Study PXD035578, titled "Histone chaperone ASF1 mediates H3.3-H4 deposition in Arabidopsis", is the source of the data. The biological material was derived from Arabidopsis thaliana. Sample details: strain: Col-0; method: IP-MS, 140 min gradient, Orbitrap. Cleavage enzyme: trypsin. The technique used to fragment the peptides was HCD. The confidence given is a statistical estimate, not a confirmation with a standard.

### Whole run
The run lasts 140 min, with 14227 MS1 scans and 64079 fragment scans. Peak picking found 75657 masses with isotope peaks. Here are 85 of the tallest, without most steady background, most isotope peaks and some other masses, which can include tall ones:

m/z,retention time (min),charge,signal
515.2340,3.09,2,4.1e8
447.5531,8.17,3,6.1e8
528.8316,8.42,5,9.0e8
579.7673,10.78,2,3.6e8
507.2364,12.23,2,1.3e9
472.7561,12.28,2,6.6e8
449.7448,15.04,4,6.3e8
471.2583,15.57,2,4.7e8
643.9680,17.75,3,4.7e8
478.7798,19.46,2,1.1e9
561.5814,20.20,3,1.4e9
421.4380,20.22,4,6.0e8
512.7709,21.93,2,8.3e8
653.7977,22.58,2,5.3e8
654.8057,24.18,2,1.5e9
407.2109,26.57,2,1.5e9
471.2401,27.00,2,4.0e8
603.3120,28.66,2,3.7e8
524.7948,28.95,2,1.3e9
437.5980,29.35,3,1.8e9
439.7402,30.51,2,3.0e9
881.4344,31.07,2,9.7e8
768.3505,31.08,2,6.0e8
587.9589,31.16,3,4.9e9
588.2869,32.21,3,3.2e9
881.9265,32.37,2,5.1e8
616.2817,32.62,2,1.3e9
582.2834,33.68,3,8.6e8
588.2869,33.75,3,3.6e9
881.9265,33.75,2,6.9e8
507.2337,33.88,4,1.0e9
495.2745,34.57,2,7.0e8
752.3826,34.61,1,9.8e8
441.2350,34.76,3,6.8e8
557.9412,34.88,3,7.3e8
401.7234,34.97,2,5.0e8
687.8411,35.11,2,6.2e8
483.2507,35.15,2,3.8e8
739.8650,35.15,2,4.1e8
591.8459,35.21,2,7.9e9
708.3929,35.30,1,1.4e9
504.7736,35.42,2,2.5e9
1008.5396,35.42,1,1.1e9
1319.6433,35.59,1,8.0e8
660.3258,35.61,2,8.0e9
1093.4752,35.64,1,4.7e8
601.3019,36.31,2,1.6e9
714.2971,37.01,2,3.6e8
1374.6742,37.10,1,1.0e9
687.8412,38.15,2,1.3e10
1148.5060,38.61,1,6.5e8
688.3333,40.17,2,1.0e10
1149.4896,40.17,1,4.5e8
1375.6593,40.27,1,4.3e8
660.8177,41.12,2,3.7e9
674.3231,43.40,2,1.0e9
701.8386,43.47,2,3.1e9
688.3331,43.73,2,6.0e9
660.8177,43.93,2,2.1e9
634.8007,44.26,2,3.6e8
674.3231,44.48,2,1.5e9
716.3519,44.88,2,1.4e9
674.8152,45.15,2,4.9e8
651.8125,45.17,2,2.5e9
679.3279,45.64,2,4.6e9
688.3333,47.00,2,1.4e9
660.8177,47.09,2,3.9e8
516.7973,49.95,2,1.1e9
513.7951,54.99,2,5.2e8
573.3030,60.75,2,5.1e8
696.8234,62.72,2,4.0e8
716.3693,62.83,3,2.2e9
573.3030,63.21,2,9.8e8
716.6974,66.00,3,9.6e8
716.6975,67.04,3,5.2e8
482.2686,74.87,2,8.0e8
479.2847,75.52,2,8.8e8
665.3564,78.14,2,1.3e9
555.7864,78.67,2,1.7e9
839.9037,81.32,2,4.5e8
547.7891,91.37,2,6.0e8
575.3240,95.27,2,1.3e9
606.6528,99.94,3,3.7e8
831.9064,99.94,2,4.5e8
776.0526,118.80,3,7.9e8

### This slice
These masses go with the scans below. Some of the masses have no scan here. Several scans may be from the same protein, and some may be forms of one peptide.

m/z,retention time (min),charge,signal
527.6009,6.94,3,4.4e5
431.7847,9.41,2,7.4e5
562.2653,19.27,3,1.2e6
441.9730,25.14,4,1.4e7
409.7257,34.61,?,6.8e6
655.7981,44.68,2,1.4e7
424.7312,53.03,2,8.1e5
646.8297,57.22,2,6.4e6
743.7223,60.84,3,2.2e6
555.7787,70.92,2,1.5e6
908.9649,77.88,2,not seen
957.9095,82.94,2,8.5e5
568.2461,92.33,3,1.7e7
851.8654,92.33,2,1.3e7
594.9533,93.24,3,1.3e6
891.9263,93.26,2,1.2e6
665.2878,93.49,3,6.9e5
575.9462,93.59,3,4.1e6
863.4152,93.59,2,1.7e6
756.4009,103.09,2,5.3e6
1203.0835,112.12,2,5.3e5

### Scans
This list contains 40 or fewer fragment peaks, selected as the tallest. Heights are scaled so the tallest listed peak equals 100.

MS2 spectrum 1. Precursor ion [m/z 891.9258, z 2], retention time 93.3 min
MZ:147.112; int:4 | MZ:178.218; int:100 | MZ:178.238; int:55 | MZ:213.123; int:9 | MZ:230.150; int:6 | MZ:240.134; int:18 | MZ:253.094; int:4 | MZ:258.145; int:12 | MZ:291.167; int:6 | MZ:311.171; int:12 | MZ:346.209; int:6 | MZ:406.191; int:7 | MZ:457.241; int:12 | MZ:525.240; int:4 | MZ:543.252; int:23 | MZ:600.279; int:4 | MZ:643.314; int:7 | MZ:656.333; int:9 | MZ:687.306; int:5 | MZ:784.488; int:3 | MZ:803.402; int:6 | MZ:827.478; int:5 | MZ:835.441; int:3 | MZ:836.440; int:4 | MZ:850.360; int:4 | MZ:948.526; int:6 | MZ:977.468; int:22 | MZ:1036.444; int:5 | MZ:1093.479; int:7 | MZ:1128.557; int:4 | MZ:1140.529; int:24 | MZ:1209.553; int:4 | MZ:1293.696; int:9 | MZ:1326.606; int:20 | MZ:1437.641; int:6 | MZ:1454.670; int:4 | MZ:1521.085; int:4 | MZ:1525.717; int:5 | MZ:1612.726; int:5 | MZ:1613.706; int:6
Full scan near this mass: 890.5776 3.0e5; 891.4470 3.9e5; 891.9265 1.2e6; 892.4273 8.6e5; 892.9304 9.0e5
Peak labels: 147.112 is y1, 291.167 is y3, 406.191 is y4, 543.252 is y5, 656.333 is y6, 803.402 is y7, 977.468 is y9, 1140.529 is y10, 1326.606 is y11, 1454.670 is y12, 1525.717 is y13, 1612.726 is y14, 258.145 is b2, 457.241 is b4, 643.314 is b5, 525.240 is y5-H2O, 1437.641 is y12-NH3, 240.134 is b2-H2O, 311.171 is b3-H2O, 230.150 is a2, 253.094 is internal-HD
Best candidate: (+57.02)-LSAQWYSSFLHDGSK (confidence 0.85) / none of these (confidence 0.15)
Source protein: Beta-glucosidase 20 (BGLU20, Q84WV2)

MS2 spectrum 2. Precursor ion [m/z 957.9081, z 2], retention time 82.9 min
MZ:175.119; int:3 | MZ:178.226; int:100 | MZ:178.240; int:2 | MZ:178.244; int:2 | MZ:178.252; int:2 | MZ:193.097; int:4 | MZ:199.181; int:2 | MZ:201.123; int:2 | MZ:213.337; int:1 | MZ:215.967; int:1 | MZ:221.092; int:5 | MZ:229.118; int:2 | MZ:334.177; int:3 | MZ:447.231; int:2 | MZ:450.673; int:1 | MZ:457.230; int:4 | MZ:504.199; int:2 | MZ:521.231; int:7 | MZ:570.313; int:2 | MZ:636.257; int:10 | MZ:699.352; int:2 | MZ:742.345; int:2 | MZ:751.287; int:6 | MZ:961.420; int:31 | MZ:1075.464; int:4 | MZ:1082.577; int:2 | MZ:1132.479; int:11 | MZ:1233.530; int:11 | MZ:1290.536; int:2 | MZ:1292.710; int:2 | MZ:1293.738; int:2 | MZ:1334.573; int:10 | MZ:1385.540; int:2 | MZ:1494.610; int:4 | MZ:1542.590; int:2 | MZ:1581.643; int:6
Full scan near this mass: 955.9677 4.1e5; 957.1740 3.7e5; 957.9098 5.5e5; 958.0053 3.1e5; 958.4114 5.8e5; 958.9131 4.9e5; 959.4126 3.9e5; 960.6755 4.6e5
Peak labels: 175.119 is y1, 521.231 is y3, 636.257 is y4, 751.287 is y5, 961.420 is y7, 1075.464 is y8, 1132.479 is y9, 1233.530 is y10, 1334.573 is y11, 1494.610 is y12, 1581.643 is y13, 221.092 is b2, 334.177 is b3, 504.199 is y3-NH3, 193.097 is a2, 201.123 is internal-LS, 229.118 is internal-ID
Best candidate: GYLSC(+57.02)TTGNPIDDC(+57.02)WR (confidence 0.99)
Source protein: Probable pectate lyase 18 (At4g24780, Q9C5M8)

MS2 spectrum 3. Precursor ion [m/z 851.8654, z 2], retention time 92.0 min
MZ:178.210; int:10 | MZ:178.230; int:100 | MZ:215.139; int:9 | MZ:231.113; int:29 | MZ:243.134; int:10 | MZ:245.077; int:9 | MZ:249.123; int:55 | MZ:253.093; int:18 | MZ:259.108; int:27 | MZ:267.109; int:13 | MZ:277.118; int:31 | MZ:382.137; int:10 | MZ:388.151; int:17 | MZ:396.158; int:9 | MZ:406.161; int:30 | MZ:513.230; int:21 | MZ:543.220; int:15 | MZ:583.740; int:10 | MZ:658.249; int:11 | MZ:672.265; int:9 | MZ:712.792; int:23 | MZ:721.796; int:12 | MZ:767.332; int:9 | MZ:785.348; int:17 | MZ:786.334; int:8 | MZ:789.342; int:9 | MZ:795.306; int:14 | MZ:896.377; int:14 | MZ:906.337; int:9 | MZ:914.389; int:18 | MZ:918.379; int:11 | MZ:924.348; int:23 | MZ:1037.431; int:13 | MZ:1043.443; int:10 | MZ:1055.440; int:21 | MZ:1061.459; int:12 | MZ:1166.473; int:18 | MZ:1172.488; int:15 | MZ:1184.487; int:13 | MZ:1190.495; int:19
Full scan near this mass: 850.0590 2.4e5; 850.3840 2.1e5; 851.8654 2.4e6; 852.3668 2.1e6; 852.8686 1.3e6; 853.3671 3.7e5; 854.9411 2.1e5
Peak labels: 513.230 is y4, 789.342 is y6, 918.379 is y7, 1055.440 is y8, 1184.487 is y9, 277.118 is b2, 406.161 is b3, 785.348 is b6, 914.389 is b7, 1061.459 is b8, 1190.495 is b9, 721.796 is b11++, 243.134 is y2-H2O, 1037.431 is y8-H2O, 1166.473 is y9-H2O, 583.740 is y9-H2O++, 259.108 is b2-H2O, 388.151 is b3-H2O, 767.332 is b6-H2O, 896.377 is b7-H2O, 1043.443 is b8-H2O, 1172.488 is b9-H2O, 712.792 is b11-H2O++, 249.123 is a2, 245.077 is internal-DE, 253.093 is internal-HD, 267.109 is internal-EH, 382.137 is internal-EHD, 543.220 is internal-EHEF
Best candidate: EFEIEHEFEHDEL (confidence 0.99)
Source protein: Beta-glucosidase 20 (BGLU20, Q84WV2)

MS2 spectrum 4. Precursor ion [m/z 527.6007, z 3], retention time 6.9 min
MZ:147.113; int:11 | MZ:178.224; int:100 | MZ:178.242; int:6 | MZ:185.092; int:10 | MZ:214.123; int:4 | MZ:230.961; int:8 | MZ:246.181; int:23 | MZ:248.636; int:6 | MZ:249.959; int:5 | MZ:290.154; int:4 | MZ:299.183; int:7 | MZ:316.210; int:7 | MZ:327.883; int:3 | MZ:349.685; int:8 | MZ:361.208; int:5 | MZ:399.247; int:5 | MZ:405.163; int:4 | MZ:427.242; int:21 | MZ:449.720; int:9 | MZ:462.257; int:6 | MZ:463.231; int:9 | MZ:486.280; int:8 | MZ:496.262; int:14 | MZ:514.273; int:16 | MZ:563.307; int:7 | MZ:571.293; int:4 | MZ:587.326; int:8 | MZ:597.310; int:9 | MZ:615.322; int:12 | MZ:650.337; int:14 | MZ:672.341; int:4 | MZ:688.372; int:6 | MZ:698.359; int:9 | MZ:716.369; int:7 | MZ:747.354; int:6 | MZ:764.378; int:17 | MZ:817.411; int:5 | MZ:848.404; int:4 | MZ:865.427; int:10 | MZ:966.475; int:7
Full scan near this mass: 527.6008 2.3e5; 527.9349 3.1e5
Peak labels: 147.113 is y1, 246.181 is y2, 361.208 is y3, 462.257 is y4, 563.307 is y5, 650.337 is y6, 764.378 is y7, 865.427 is y8, 966.475 is y9, 299.183 is b3, 427.242 is b4, 214.123 is b4++, 514.273 is b5, 615.322 is b6, 716.369 is b7, 817.411 is b8, 747.354 is y7-NH3, 848.404 is y8-NH3, 496.262 is b5-H2O, 248.636 is b5-H2O++, 597.310 is b6-H2O, 698.359 is b7-H2O, 349.685 is b7-H2O++, 399.247 is a4, 486.280 is a5, 587.326 is a6, 688.372 is a7, 405.163 is internal-STTD
Best candidate: RAAQSTTTNSTTDVK (confidence 0.99)
Source protein: Clustered mitochondria protein (FMT, F4J5S1)

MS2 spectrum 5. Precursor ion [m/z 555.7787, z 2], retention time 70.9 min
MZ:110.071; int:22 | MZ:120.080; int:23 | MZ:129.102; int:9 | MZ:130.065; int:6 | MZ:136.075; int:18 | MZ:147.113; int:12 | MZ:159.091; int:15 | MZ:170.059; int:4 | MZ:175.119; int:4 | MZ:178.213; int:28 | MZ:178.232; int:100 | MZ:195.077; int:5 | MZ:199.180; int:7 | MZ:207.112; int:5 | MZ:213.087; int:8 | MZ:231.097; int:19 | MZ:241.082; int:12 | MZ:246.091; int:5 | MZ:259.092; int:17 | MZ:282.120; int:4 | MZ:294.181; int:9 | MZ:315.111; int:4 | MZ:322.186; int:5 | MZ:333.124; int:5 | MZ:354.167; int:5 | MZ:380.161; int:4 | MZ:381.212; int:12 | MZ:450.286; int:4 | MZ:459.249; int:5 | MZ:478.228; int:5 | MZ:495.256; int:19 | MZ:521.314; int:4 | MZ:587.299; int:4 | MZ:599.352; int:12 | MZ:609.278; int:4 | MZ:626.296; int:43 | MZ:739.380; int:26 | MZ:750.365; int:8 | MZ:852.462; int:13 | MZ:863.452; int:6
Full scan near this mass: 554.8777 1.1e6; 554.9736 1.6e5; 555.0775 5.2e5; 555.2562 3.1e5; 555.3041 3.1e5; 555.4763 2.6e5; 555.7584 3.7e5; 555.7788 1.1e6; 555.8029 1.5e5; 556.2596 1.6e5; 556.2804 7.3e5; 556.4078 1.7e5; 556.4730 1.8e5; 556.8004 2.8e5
Peak labels: 147.113 is y1, 294.181 is y2, 381.212 is y3, 495.256 is y4, 626.296 is y5, 739.380 is y6, 852.462 is y7, 259.092 is b2, 129.102 is y1-H2O, 478.228 is y4-NH3, 241.082 is b2-H2O, 354.167 is b3-H2O, 231.097 is a2, 246.091 is internal-MN, 315.111 is internal-MNS-H2O, 333.124 is internal-MNS, 120.080 is immonium F
Best candidate: EELIMNSFK (confidence 0.99)
Source protein: Probable pectate lyase 18 (At4g24780, Q9C5M8) (or a close relative)

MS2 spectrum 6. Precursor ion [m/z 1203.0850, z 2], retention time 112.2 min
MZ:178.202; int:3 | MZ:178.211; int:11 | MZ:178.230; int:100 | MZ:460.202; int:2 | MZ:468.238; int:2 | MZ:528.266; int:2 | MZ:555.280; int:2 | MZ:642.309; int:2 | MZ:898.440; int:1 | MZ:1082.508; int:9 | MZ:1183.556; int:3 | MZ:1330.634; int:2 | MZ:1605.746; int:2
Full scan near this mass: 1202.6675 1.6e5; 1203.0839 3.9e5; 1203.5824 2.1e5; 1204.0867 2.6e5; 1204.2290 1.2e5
Peak labels: 468.238 is y4, 555.280 is y5, 642.309 is y6, 1082.508 is y12, 1183.556 is y13, 1330.634 is y14, 1605.746 is y17, 460.202 is b5
Best candidate: SSGDLLLNGAFFTPSGGAASSSYAK (confidence 0.90)
Source protein: Probable pectate lyase 18 (At4g24780, Q9C5M8)

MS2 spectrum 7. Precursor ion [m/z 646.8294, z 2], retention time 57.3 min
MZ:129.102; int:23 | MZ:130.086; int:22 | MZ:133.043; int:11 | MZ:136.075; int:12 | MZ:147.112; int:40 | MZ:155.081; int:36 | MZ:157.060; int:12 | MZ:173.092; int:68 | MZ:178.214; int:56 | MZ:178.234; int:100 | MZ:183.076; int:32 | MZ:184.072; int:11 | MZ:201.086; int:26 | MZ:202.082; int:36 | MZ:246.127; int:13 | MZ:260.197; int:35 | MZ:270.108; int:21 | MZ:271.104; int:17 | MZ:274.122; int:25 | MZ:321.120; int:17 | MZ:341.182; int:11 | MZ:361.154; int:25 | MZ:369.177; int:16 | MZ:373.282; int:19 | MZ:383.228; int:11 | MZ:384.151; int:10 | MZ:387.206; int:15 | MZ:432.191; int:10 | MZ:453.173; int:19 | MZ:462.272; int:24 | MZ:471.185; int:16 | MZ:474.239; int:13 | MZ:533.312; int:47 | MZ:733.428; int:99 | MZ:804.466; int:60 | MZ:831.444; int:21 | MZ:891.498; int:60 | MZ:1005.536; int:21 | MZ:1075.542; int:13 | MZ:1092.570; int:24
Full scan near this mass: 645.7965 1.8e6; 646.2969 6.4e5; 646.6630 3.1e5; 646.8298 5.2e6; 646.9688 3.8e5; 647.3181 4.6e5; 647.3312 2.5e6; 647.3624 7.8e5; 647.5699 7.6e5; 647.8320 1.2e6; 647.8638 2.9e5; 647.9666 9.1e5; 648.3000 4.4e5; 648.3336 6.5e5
Peak labels: 147.112 is y1, 260.197 is y2, 373.282 is y3, 533.312 is y4, 733.428 is y6, 804.466 is y7, 891.498 is y8, 1005.536 is y9, 1092.570 is y10, 201.086 is b2, 129.102 is y1-H2O, 130.086 is y1-NH3, 1075.542 is y10-NH3, 183.076 is b2-H2O, 270.108 is b3-H2O, 384.151 is b4-H2O, 471.185 is b5-H2O, 173.092 is a2, 184.072 is internal-SN-H2O, 202.082 is internal-SN, 246.127 is internal-LC(+57.02)-CO, 274.122 is internal-LC(+57.02), 361.154 is internal-SLC(+57.02), 387.206 is internal-LC(+57.02)I, 432.191 is internal-ASLC(+57.02), 474.239 is internal-SLC(+57.02)I, 133.043 is immonium C(cam)
Best candidate: EASNSASLC(+57.02)ILK (confidence 0.99)
Source protein: Protease Do-like 2, chloroplastic (DEGP2, O82261)

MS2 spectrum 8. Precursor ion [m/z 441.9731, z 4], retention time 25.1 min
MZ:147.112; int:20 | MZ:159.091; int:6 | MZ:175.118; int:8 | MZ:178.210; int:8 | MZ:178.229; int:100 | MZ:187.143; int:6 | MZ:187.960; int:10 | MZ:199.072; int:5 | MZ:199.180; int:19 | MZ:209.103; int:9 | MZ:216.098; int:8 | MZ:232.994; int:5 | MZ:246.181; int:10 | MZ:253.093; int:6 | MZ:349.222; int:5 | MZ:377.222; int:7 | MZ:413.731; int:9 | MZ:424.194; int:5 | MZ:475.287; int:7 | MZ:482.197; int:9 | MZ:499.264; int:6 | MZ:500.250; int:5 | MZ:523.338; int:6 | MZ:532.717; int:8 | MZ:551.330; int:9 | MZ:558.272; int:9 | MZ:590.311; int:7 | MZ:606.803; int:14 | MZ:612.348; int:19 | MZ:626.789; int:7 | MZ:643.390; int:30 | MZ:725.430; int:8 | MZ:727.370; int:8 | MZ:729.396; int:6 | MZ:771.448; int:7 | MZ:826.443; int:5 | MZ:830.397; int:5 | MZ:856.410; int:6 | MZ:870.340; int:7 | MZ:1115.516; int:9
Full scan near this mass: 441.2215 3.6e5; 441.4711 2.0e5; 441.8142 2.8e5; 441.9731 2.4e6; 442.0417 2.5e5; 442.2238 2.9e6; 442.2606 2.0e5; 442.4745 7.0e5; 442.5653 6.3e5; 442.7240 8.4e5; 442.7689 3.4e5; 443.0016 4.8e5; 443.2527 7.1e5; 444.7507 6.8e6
Peak labels: 147.112 is y1, 246.181 is y2, 475.287 is y4, 590.311 is y5, 727.370 is y6, 856.410 is y7, 1115.516 is y9, 626.789 is y10++, 199.180 is a2, 424.194 is internal-TNAH, 482.197 is internal-HDTQ
Best candidate: LLTNAHC(+57.02)VEHDTQVK (confidence 0.99)
Source protein: Protease Do-like 2, chloroplastic (DEGP2, O82261)

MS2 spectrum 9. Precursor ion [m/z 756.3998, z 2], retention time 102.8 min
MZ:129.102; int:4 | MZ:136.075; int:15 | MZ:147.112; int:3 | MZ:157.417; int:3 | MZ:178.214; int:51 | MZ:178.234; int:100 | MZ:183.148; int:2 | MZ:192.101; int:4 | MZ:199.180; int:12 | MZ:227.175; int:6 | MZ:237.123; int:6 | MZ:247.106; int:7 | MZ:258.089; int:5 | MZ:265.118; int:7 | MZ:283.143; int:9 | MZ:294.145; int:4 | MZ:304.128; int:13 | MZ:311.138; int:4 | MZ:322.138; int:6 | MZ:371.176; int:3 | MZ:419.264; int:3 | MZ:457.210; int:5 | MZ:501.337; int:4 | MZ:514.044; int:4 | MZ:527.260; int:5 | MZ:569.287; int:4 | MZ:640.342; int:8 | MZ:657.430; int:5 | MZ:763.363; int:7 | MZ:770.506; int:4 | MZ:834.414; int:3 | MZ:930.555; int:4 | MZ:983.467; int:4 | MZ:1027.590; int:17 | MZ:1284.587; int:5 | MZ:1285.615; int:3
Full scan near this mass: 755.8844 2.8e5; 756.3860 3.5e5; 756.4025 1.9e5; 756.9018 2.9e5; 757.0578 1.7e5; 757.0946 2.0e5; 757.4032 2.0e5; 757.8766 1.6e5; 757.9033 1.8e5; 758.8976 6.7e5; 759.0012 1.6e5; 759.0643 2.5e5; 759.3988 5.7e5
Peak labels: 147.112 is y1, 501.337 is y4, 657.430 is y6, 770.506 is y7, 930.555 is y8, 1027.590 is y9, 265.118 is b2, 322.138 is b3, 129.102 is y1-H2O, 247.106 is b2-H2O, 304.128 is b3-H2O, 237.123 is a2, 294.145 is a3, 371.176 is internal-PC(+57.02)L, 527.260 is internal-PC(+57.02)LGV, 640.342 is internal-PC(+57.02)LGVL, 136.075 is immonium Y
Best candidate: YTGYPC(+57.02)LGVLLQK (confidence 0.99)
Source protein: Protease Do-like 2, chloroplastic (DEGP2, O82261)

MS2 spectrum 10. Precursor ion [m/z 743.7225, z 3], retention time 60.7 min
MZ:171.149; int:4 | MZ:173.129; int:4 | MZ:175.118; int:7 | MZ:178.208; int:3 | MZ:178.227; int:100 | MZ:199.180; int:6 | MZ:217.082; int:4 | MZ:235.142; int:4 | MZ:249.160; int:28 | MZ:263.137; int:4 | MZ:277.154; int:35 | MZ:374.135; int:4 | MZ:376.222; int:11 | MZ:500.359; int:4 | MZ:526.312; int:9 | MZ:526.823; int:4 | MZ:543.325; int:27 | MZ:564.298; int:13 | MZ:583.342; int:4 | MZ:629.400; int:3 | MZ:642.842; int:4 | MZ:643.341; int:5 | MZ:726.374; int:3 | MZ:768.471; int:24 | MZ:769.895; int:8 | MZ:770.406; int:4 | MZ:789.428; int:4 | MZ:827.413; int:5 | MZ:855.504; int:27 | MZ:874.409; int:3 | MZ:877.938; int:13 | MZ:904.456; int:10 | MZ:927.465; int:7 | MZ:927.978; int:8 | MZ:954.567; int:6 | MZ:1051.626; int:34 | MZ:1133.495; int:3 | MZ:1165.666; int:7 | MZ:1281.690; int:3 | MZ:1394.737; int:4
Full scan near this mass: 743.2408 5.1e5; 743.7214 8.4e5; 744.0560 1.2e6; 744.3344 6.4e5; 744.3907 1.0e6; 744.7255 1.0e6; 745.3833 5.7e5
Peak labels: 175.118 is y1, 543.325 is y5, 768.471 is y7, 855.504 is y8, 954.567 is y9, 1051.626 is y10, 526.312 is y10++, 1165.666 is y11, 583.342 is y11++, 1394.737 is y13, 726.374 is y14++, 769.895 is y15++, 827.413 is y16++, 877.938 is y17++, 927.465 is y18++, 277.154 is b2, 376.222 is b3, 249.160 is a2, 217.082 is internal-TD, 235.142 is internal-YV-CO, 263.137 is internal-YV
Best candidate: IYVVTDSGNDNPVSPKPGTLR (confidence 0.99)
Source protein: Probable pectate lyase 18 (At4g24780, Q9C5M8)

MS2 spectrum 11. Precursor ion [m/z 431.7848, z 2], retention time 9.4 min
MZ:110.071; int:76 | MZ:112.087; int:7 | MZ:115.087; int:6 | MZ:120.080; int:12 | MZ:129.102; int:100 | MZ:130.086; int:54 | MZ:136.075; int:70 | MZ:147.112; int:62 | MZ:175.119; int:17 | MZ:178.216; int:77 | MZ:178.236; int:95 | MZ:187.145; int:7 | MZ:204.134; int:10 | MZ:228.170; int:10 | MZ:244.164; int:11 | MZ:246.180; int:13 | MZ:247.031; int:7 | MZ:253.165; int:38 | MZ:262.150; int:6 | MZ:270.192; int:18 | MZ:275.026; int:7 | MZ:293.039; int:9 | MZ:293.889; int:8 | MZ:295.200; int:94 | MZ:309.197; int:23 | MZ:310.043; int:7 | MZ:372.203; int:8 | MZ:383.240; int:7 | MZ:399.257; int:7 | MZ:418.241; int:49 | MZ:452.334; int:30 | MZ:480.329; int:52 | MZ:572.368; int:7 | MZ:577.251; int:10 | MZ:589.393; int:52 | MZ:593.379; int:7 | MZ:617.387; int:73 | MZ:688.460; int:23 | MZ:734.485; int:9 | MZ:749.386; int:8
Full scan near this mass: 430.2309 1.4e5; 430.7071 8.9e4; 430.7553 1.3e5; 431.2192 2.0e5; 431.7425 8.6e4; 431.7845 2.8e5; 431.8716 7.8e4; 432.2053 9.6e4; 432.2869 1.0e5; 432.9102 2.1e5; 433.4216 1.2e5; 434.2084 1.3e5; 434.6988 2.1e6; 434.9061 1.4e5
Peak labels: 147.112 is y1, 246.180 is y2, 383.240 is y3, 593.379 is y5, 270.192 is b2, 480.329 is b4, 617.387 is b5, 309.197 is b5++, 129.102 is y1-H2O, 130.086 is y1-NH3, 228.170 is y2-H2O, 253.165 is b2-NH3, 452.334 is a4, 589.393 is a5, 110.071 is immonium H, 112.087 is immonium R-NH3
Best candidate: IRPIHVK (confidence 0.95)
Source protein: Germin-like protein subfamily 3 member 1 (GLP1, P94040)

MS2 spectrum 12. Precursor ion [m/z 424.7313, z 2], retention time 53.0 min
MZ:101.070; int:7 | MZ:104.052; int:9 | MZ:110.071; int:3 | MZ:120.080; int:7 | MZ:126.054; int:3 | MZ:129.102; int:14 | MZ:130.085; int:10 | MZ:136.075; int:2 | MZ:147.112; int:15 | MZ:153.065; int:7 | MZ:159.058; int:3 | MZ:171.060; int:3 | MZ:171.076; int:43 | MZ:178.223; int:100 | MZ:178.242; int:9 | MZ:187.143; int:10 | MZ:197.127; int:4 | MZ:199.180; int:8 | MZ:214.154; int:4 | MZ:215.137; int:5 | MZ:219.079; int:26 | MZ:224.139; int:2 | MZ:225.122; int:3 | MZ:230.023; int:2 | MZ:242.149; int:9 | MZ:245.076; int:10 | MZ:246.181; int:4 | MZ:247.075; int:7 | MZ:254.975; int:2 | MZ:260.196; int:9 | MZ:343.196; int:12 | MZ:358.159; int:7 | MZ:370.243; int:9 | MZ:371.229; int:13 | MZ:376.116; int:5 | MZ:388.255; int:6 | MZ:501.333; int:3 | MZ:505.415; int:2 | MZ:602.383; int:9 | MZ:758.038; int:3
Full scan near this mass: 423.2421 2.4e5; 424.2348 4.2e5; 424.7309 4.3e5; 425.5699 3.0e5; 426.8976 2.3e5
Peak labels: 147.112 is y1, 260.196 is y2, 388.255 is y3, 501.333 is y4, 602.383 is y5, 247.075 is b2, 129.102 is y1-H2O, 130.085 is y1-NH3, 370.243 is y3-H2O, 371.229 is y3-NH3, 219.079 is a2, 343.196 is internal-TIQ, 101.070 is immonium Q, 104.052 is immonium M
Best candidate: DMTIQLK (confidence 0.98)
Source protein: Probable pectate lyase 18 (At4g24780, Q9C5M8) (or a close relative)

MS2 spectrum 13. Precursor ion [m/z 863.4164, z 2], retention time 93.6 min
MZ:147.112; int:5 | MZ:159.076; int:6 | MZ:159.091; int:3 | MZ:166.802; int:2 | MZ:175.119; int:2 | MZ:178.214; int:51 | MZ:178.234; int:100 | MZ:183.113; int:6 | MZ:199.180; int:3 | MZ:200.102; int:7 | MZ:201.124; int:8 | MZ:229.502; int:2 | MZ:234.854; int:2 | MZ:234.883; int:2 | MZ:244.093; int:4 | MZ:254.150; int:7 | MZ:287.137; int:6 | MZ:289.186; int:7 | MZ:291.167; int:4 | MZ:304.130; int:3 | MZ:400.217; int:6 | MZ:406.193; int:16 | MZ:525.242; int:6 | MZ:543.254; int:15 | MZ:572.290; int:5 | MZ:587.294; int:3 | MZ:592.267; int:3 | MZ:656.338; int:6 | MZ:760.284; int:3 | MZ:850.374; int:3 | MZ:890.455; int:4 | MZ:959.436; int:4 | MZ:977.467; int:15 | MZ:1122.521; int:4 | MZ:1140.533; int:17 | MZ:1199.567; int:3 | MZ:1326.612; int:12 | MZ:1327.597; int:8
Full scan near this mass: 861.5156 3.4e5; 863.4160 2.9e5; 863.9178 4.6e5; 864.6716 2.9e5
Against scan 1, this peptide measures about 57.02 Da lighter. Shared peaks include scan 1's y1, y3, y4, y5, y6, y9, y10 and y11. Shifted by that mass: that scan's b2 to 201.124, b4 to 400.217.
Peak labels: 147.112 is y1, 291.167 is y3, 406.193 is y4, 543.254 is y5, 656.338 is y6, 977.467 is y9, 1140.533 is y10, 1326.612 is y11, 201.124 is b2, 400.217 is b4, 525.242 is y5-H2O, 1122.521 is y10-H2O, 183.113 is b2-H2O, 254.150 is b3-H2O, 287.137 is internal-SAQ, 159.091 is immonium W
Best candidate: LSAQWYSSFLHDGSK (confidence 0.99)
Source protein: Beta-glucosidase 20 (BGLU20, Q84WV2)

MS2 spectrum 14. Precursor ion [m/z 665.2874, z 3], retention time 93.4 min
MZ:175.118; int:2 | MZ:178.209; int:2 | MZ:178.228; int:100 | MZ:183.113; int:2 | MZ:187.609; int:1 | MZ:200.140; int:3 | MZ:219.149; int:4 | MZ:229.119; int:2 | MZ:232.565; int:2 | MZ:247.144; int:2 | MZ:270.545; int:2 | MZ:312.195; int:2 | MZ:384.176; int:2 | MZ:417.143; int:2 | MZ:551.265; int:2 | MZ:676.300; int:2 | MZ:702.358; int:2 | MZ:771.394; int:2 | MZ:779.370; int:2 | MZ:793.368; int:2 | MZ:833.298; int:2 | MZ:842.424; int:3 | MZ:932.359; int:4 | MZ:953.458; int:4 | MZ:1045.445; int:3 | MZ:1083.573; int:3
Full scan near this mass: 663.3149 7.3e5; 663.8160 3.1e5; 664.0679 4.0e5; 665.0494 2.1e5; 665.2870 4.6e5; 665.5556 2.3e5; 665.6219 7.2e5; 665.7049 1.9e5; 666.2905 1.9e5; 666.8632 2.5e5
Peak labels: no ion series assigned
Best candidate: unknown

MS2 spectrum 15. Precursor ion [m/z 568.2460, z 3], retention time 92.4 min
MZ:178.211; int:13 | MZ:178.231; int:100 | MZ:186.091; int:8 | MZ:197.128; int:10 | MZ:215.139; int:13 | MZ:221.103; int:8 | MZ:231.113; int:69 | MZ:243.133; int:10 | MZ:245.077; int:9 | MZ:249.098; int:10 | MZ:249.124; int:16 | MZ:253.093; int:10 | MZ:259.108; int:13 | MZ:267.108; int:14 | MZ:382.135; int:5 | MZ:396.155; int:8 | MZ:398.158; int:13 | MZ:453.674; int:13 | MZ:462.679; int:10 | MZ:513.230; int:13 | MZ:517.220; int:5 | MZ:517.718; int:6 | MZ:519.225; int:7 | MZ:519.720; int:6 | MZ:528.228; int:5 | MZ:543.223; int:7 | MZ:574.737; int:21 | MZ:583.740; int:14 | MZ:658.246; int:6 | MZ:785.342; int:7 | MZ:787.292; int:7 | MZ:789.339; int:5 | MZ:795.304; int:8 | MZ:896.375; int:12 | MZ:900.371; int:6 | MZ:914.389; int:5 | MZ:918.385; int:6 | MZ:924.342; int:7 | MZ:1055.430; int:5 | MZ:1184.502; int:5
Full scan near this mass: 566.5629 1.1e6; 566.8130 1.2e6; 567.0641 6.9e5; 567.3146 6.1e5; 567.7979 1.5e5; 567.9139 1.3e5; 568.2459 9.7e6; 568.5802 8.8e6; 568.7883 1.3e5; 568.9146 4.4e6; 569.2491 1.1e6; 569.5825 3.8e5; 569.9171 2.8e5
Same neutral mass as scan 3, in a different charge state and at about the same time. Shared peaks include that scan's b6, b7, y4, y6, y7, y8 and y9.
Peak labels: 513.230 is y4, 789.339 is y6, 918.385 is y7, 1055.430 is y8, 528.228 is y8++, 1184.502 is y9, 785.342 is b6, 914.389 is b7, 243.133 is y2-H2O, 900.371 is y7-H2O, 519.225 is y8-H2O++, 583.740 is y9-H2O++, 259.108 is b2-H2O, 896.375 is b7-H2O, 249.124 is a2, 382.135 is internal-EHD, 543.223 is internal-EHEF
Best candidate: EFEIEHEFEHDEL (confidence 0.90)
Source protein: Beta-glucosidase 20 (BGLU20, Q84WV2)

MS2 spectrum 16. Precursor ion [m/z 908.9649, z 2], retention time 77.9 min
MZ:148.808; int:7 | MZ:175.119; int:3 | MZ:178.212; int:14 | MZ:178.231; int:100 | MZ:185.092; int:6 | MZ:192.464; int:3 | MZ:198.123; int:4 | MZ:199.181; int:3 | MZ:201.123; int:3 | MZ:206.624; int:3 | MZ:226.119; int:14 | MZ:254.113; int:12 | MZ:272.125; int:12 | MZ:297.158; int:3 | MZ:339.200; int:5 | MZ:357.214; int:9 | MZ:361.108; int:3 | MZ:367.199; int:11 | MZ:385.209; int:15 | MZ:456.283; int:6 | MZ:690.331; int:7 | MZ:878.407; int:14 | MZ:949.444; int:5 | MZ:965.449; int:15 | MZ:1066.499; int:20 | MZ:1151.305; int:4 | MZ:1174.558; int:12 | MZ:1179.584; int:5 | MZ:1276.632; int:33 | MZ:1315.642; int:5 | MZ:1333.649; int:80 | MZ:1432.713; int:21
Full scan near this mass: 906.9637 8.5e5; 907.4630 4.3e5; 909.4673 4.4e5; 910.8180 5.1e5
Peak labels: 175.119 is y1, 690.331 is y6, 878.407 is y8, 965.449 is y9, 1066.499 is y10, 1179.584 is y11, 1276.632 is y12, 1333.649 is y13, 1432.713 is y14, 185.092 is b2, 272.125 is b3, 385.209 is b4, 1315.642 is y13-H2O, 254.113 is b3-H2O, 367.199 is b4-H2O, 357.214 is a4, 201.123 is internal-SL
Best candidate: PSSLVGPLTSTSGALNC(+57.02)R (confidence 0.99)
Source protein: Probable pectate lyase 18 (At4g24780, Q9C5M8)

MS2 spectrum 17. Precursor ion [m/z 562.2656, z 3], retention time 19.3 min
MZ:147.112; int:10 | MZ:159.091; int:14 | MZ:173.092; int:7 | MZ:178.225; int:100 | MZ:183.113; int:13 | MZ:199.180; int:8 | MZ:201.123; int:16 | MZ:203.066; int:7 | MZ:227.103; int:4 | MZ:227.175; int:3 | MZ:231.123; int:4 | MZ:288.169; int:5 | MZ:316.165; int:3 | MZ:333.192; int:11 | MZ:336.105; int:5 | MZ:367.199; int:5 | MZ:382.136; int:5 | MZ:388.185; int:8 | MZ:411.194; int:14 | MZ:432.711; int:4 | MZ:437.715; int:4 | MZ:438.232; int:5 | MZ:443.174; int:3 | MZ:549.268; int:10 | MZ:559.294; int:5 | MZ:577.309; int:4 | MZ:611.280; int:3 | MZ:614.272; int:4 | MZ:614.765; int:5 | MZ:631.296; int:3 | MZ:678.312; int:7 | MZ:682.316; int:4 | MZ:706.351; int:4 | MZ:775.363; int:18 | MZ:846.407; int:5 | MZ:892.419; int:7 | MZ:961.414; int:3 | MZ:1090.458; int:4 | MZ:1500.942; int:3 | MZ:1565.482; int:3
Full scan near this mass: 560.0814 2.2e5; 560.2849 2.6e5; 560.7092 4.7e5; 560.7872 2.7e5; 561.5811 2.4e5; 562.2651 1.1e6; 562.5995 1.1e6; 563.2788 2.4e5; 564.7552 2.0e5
Peak labels: 147.112 is y1, 333.192 is y2, 549.268 is y4, 678.312 is y5, 775.363 is y6, 388.185 is y6++, 846.407 is y7, 961.414 is y8, 1090.458 is y9, 614.272 is y10++, 316.165 is y2-NH3, 577.309 is b5-H2O, 706.351 is b6-H2O, 411.194 is b7-H2O++, 892.419 is b8-H2O, 201.123 is a2, 227.103 is internal-PE, 382.136 is internal-HED, 159.091 is immonium W
Best candidate: EVTKHEDAPESEWK (confidence 0.99)
Source protein: Probable pectate lyase 18 (At4g24780, Q9C5M8)

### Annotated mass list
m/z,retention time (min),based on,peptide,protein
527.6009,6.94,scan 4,RAAQSTTTNSTTDVK,FMT
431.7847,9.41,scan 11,IRPIHVK,GLP1
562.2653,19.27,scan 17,EVTKHEDAPESEWK,At4g24780
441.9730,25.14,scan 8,LLTNAHC(+57.02)VEHDTQVK,DEGP2
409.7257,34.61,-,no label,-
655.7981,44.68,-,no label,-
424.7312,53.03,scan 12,DMTIQLK,At4g24780 (or a close relative)
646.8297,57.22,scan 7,EASNSASLC(+57.02)ILK,DEGP2
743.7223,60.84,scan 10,IYVVTDSGNDNPVSPKPGTLR,At4g24780
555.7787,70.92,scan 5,EELIMNSFK,At4g24780 (or a close relative)
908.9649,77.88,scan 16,PSSLVGPLTSTSGALNC(+57.02)R,At4g24780
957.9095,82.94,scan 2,GYLSC(+57.02)TTGNPIDDC(+57.02)WR,At4g24780
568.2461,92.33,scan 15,EFEIEHEFEHDEL,BGLU20
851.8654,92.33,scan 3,EFEIEHEFEHDEL,BGLU20
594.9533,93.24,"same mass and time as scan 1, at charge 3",(+57.02)-LSAQWYSSFLHDGSK,BGLU20
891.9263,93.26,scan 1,(+57.02)-LSAQWYSSFLHDGSK,BGLU20
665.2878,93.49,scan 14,no label,-
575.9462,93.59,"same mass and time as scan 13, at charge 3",LSAQWYSSFLHDGSK,BGLU20
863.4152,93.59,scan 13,LSAQWYSSFLHDGSK,BGLU20
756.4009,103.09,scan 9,YTGYPC(+57.02)LGVLLQK,DEGP2
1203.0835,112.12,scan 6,SSGDLLLNGAFFTPSGGAASSSYAK,At4g24780

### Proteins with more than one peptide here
- Scans 1, 3, 13 and 15: 2 peptides of Beta-glucosidase 20 (BGLU20, Q84WV2). These scans cover residues 508-535 of its 535 residues.
- Scans 2, 5, 6, 10, 12, 16 and 17: 7 peptides of Probable pectate lyase 18 (At4g24780, Q9C5M8). These scans cover residues 52-67, 98-118, 134-149, 335-348, 354-378 and 386-403 of its 408 residues. 2 of the peptides could also come from a close relative.
- Scans 7, 8 and 9: 3 peptides of Protease Do-like 2, chloroplastic (DEGP2, O82261). These scans cover residues 154-168, 317-329 and 548-559 of its 607 residues.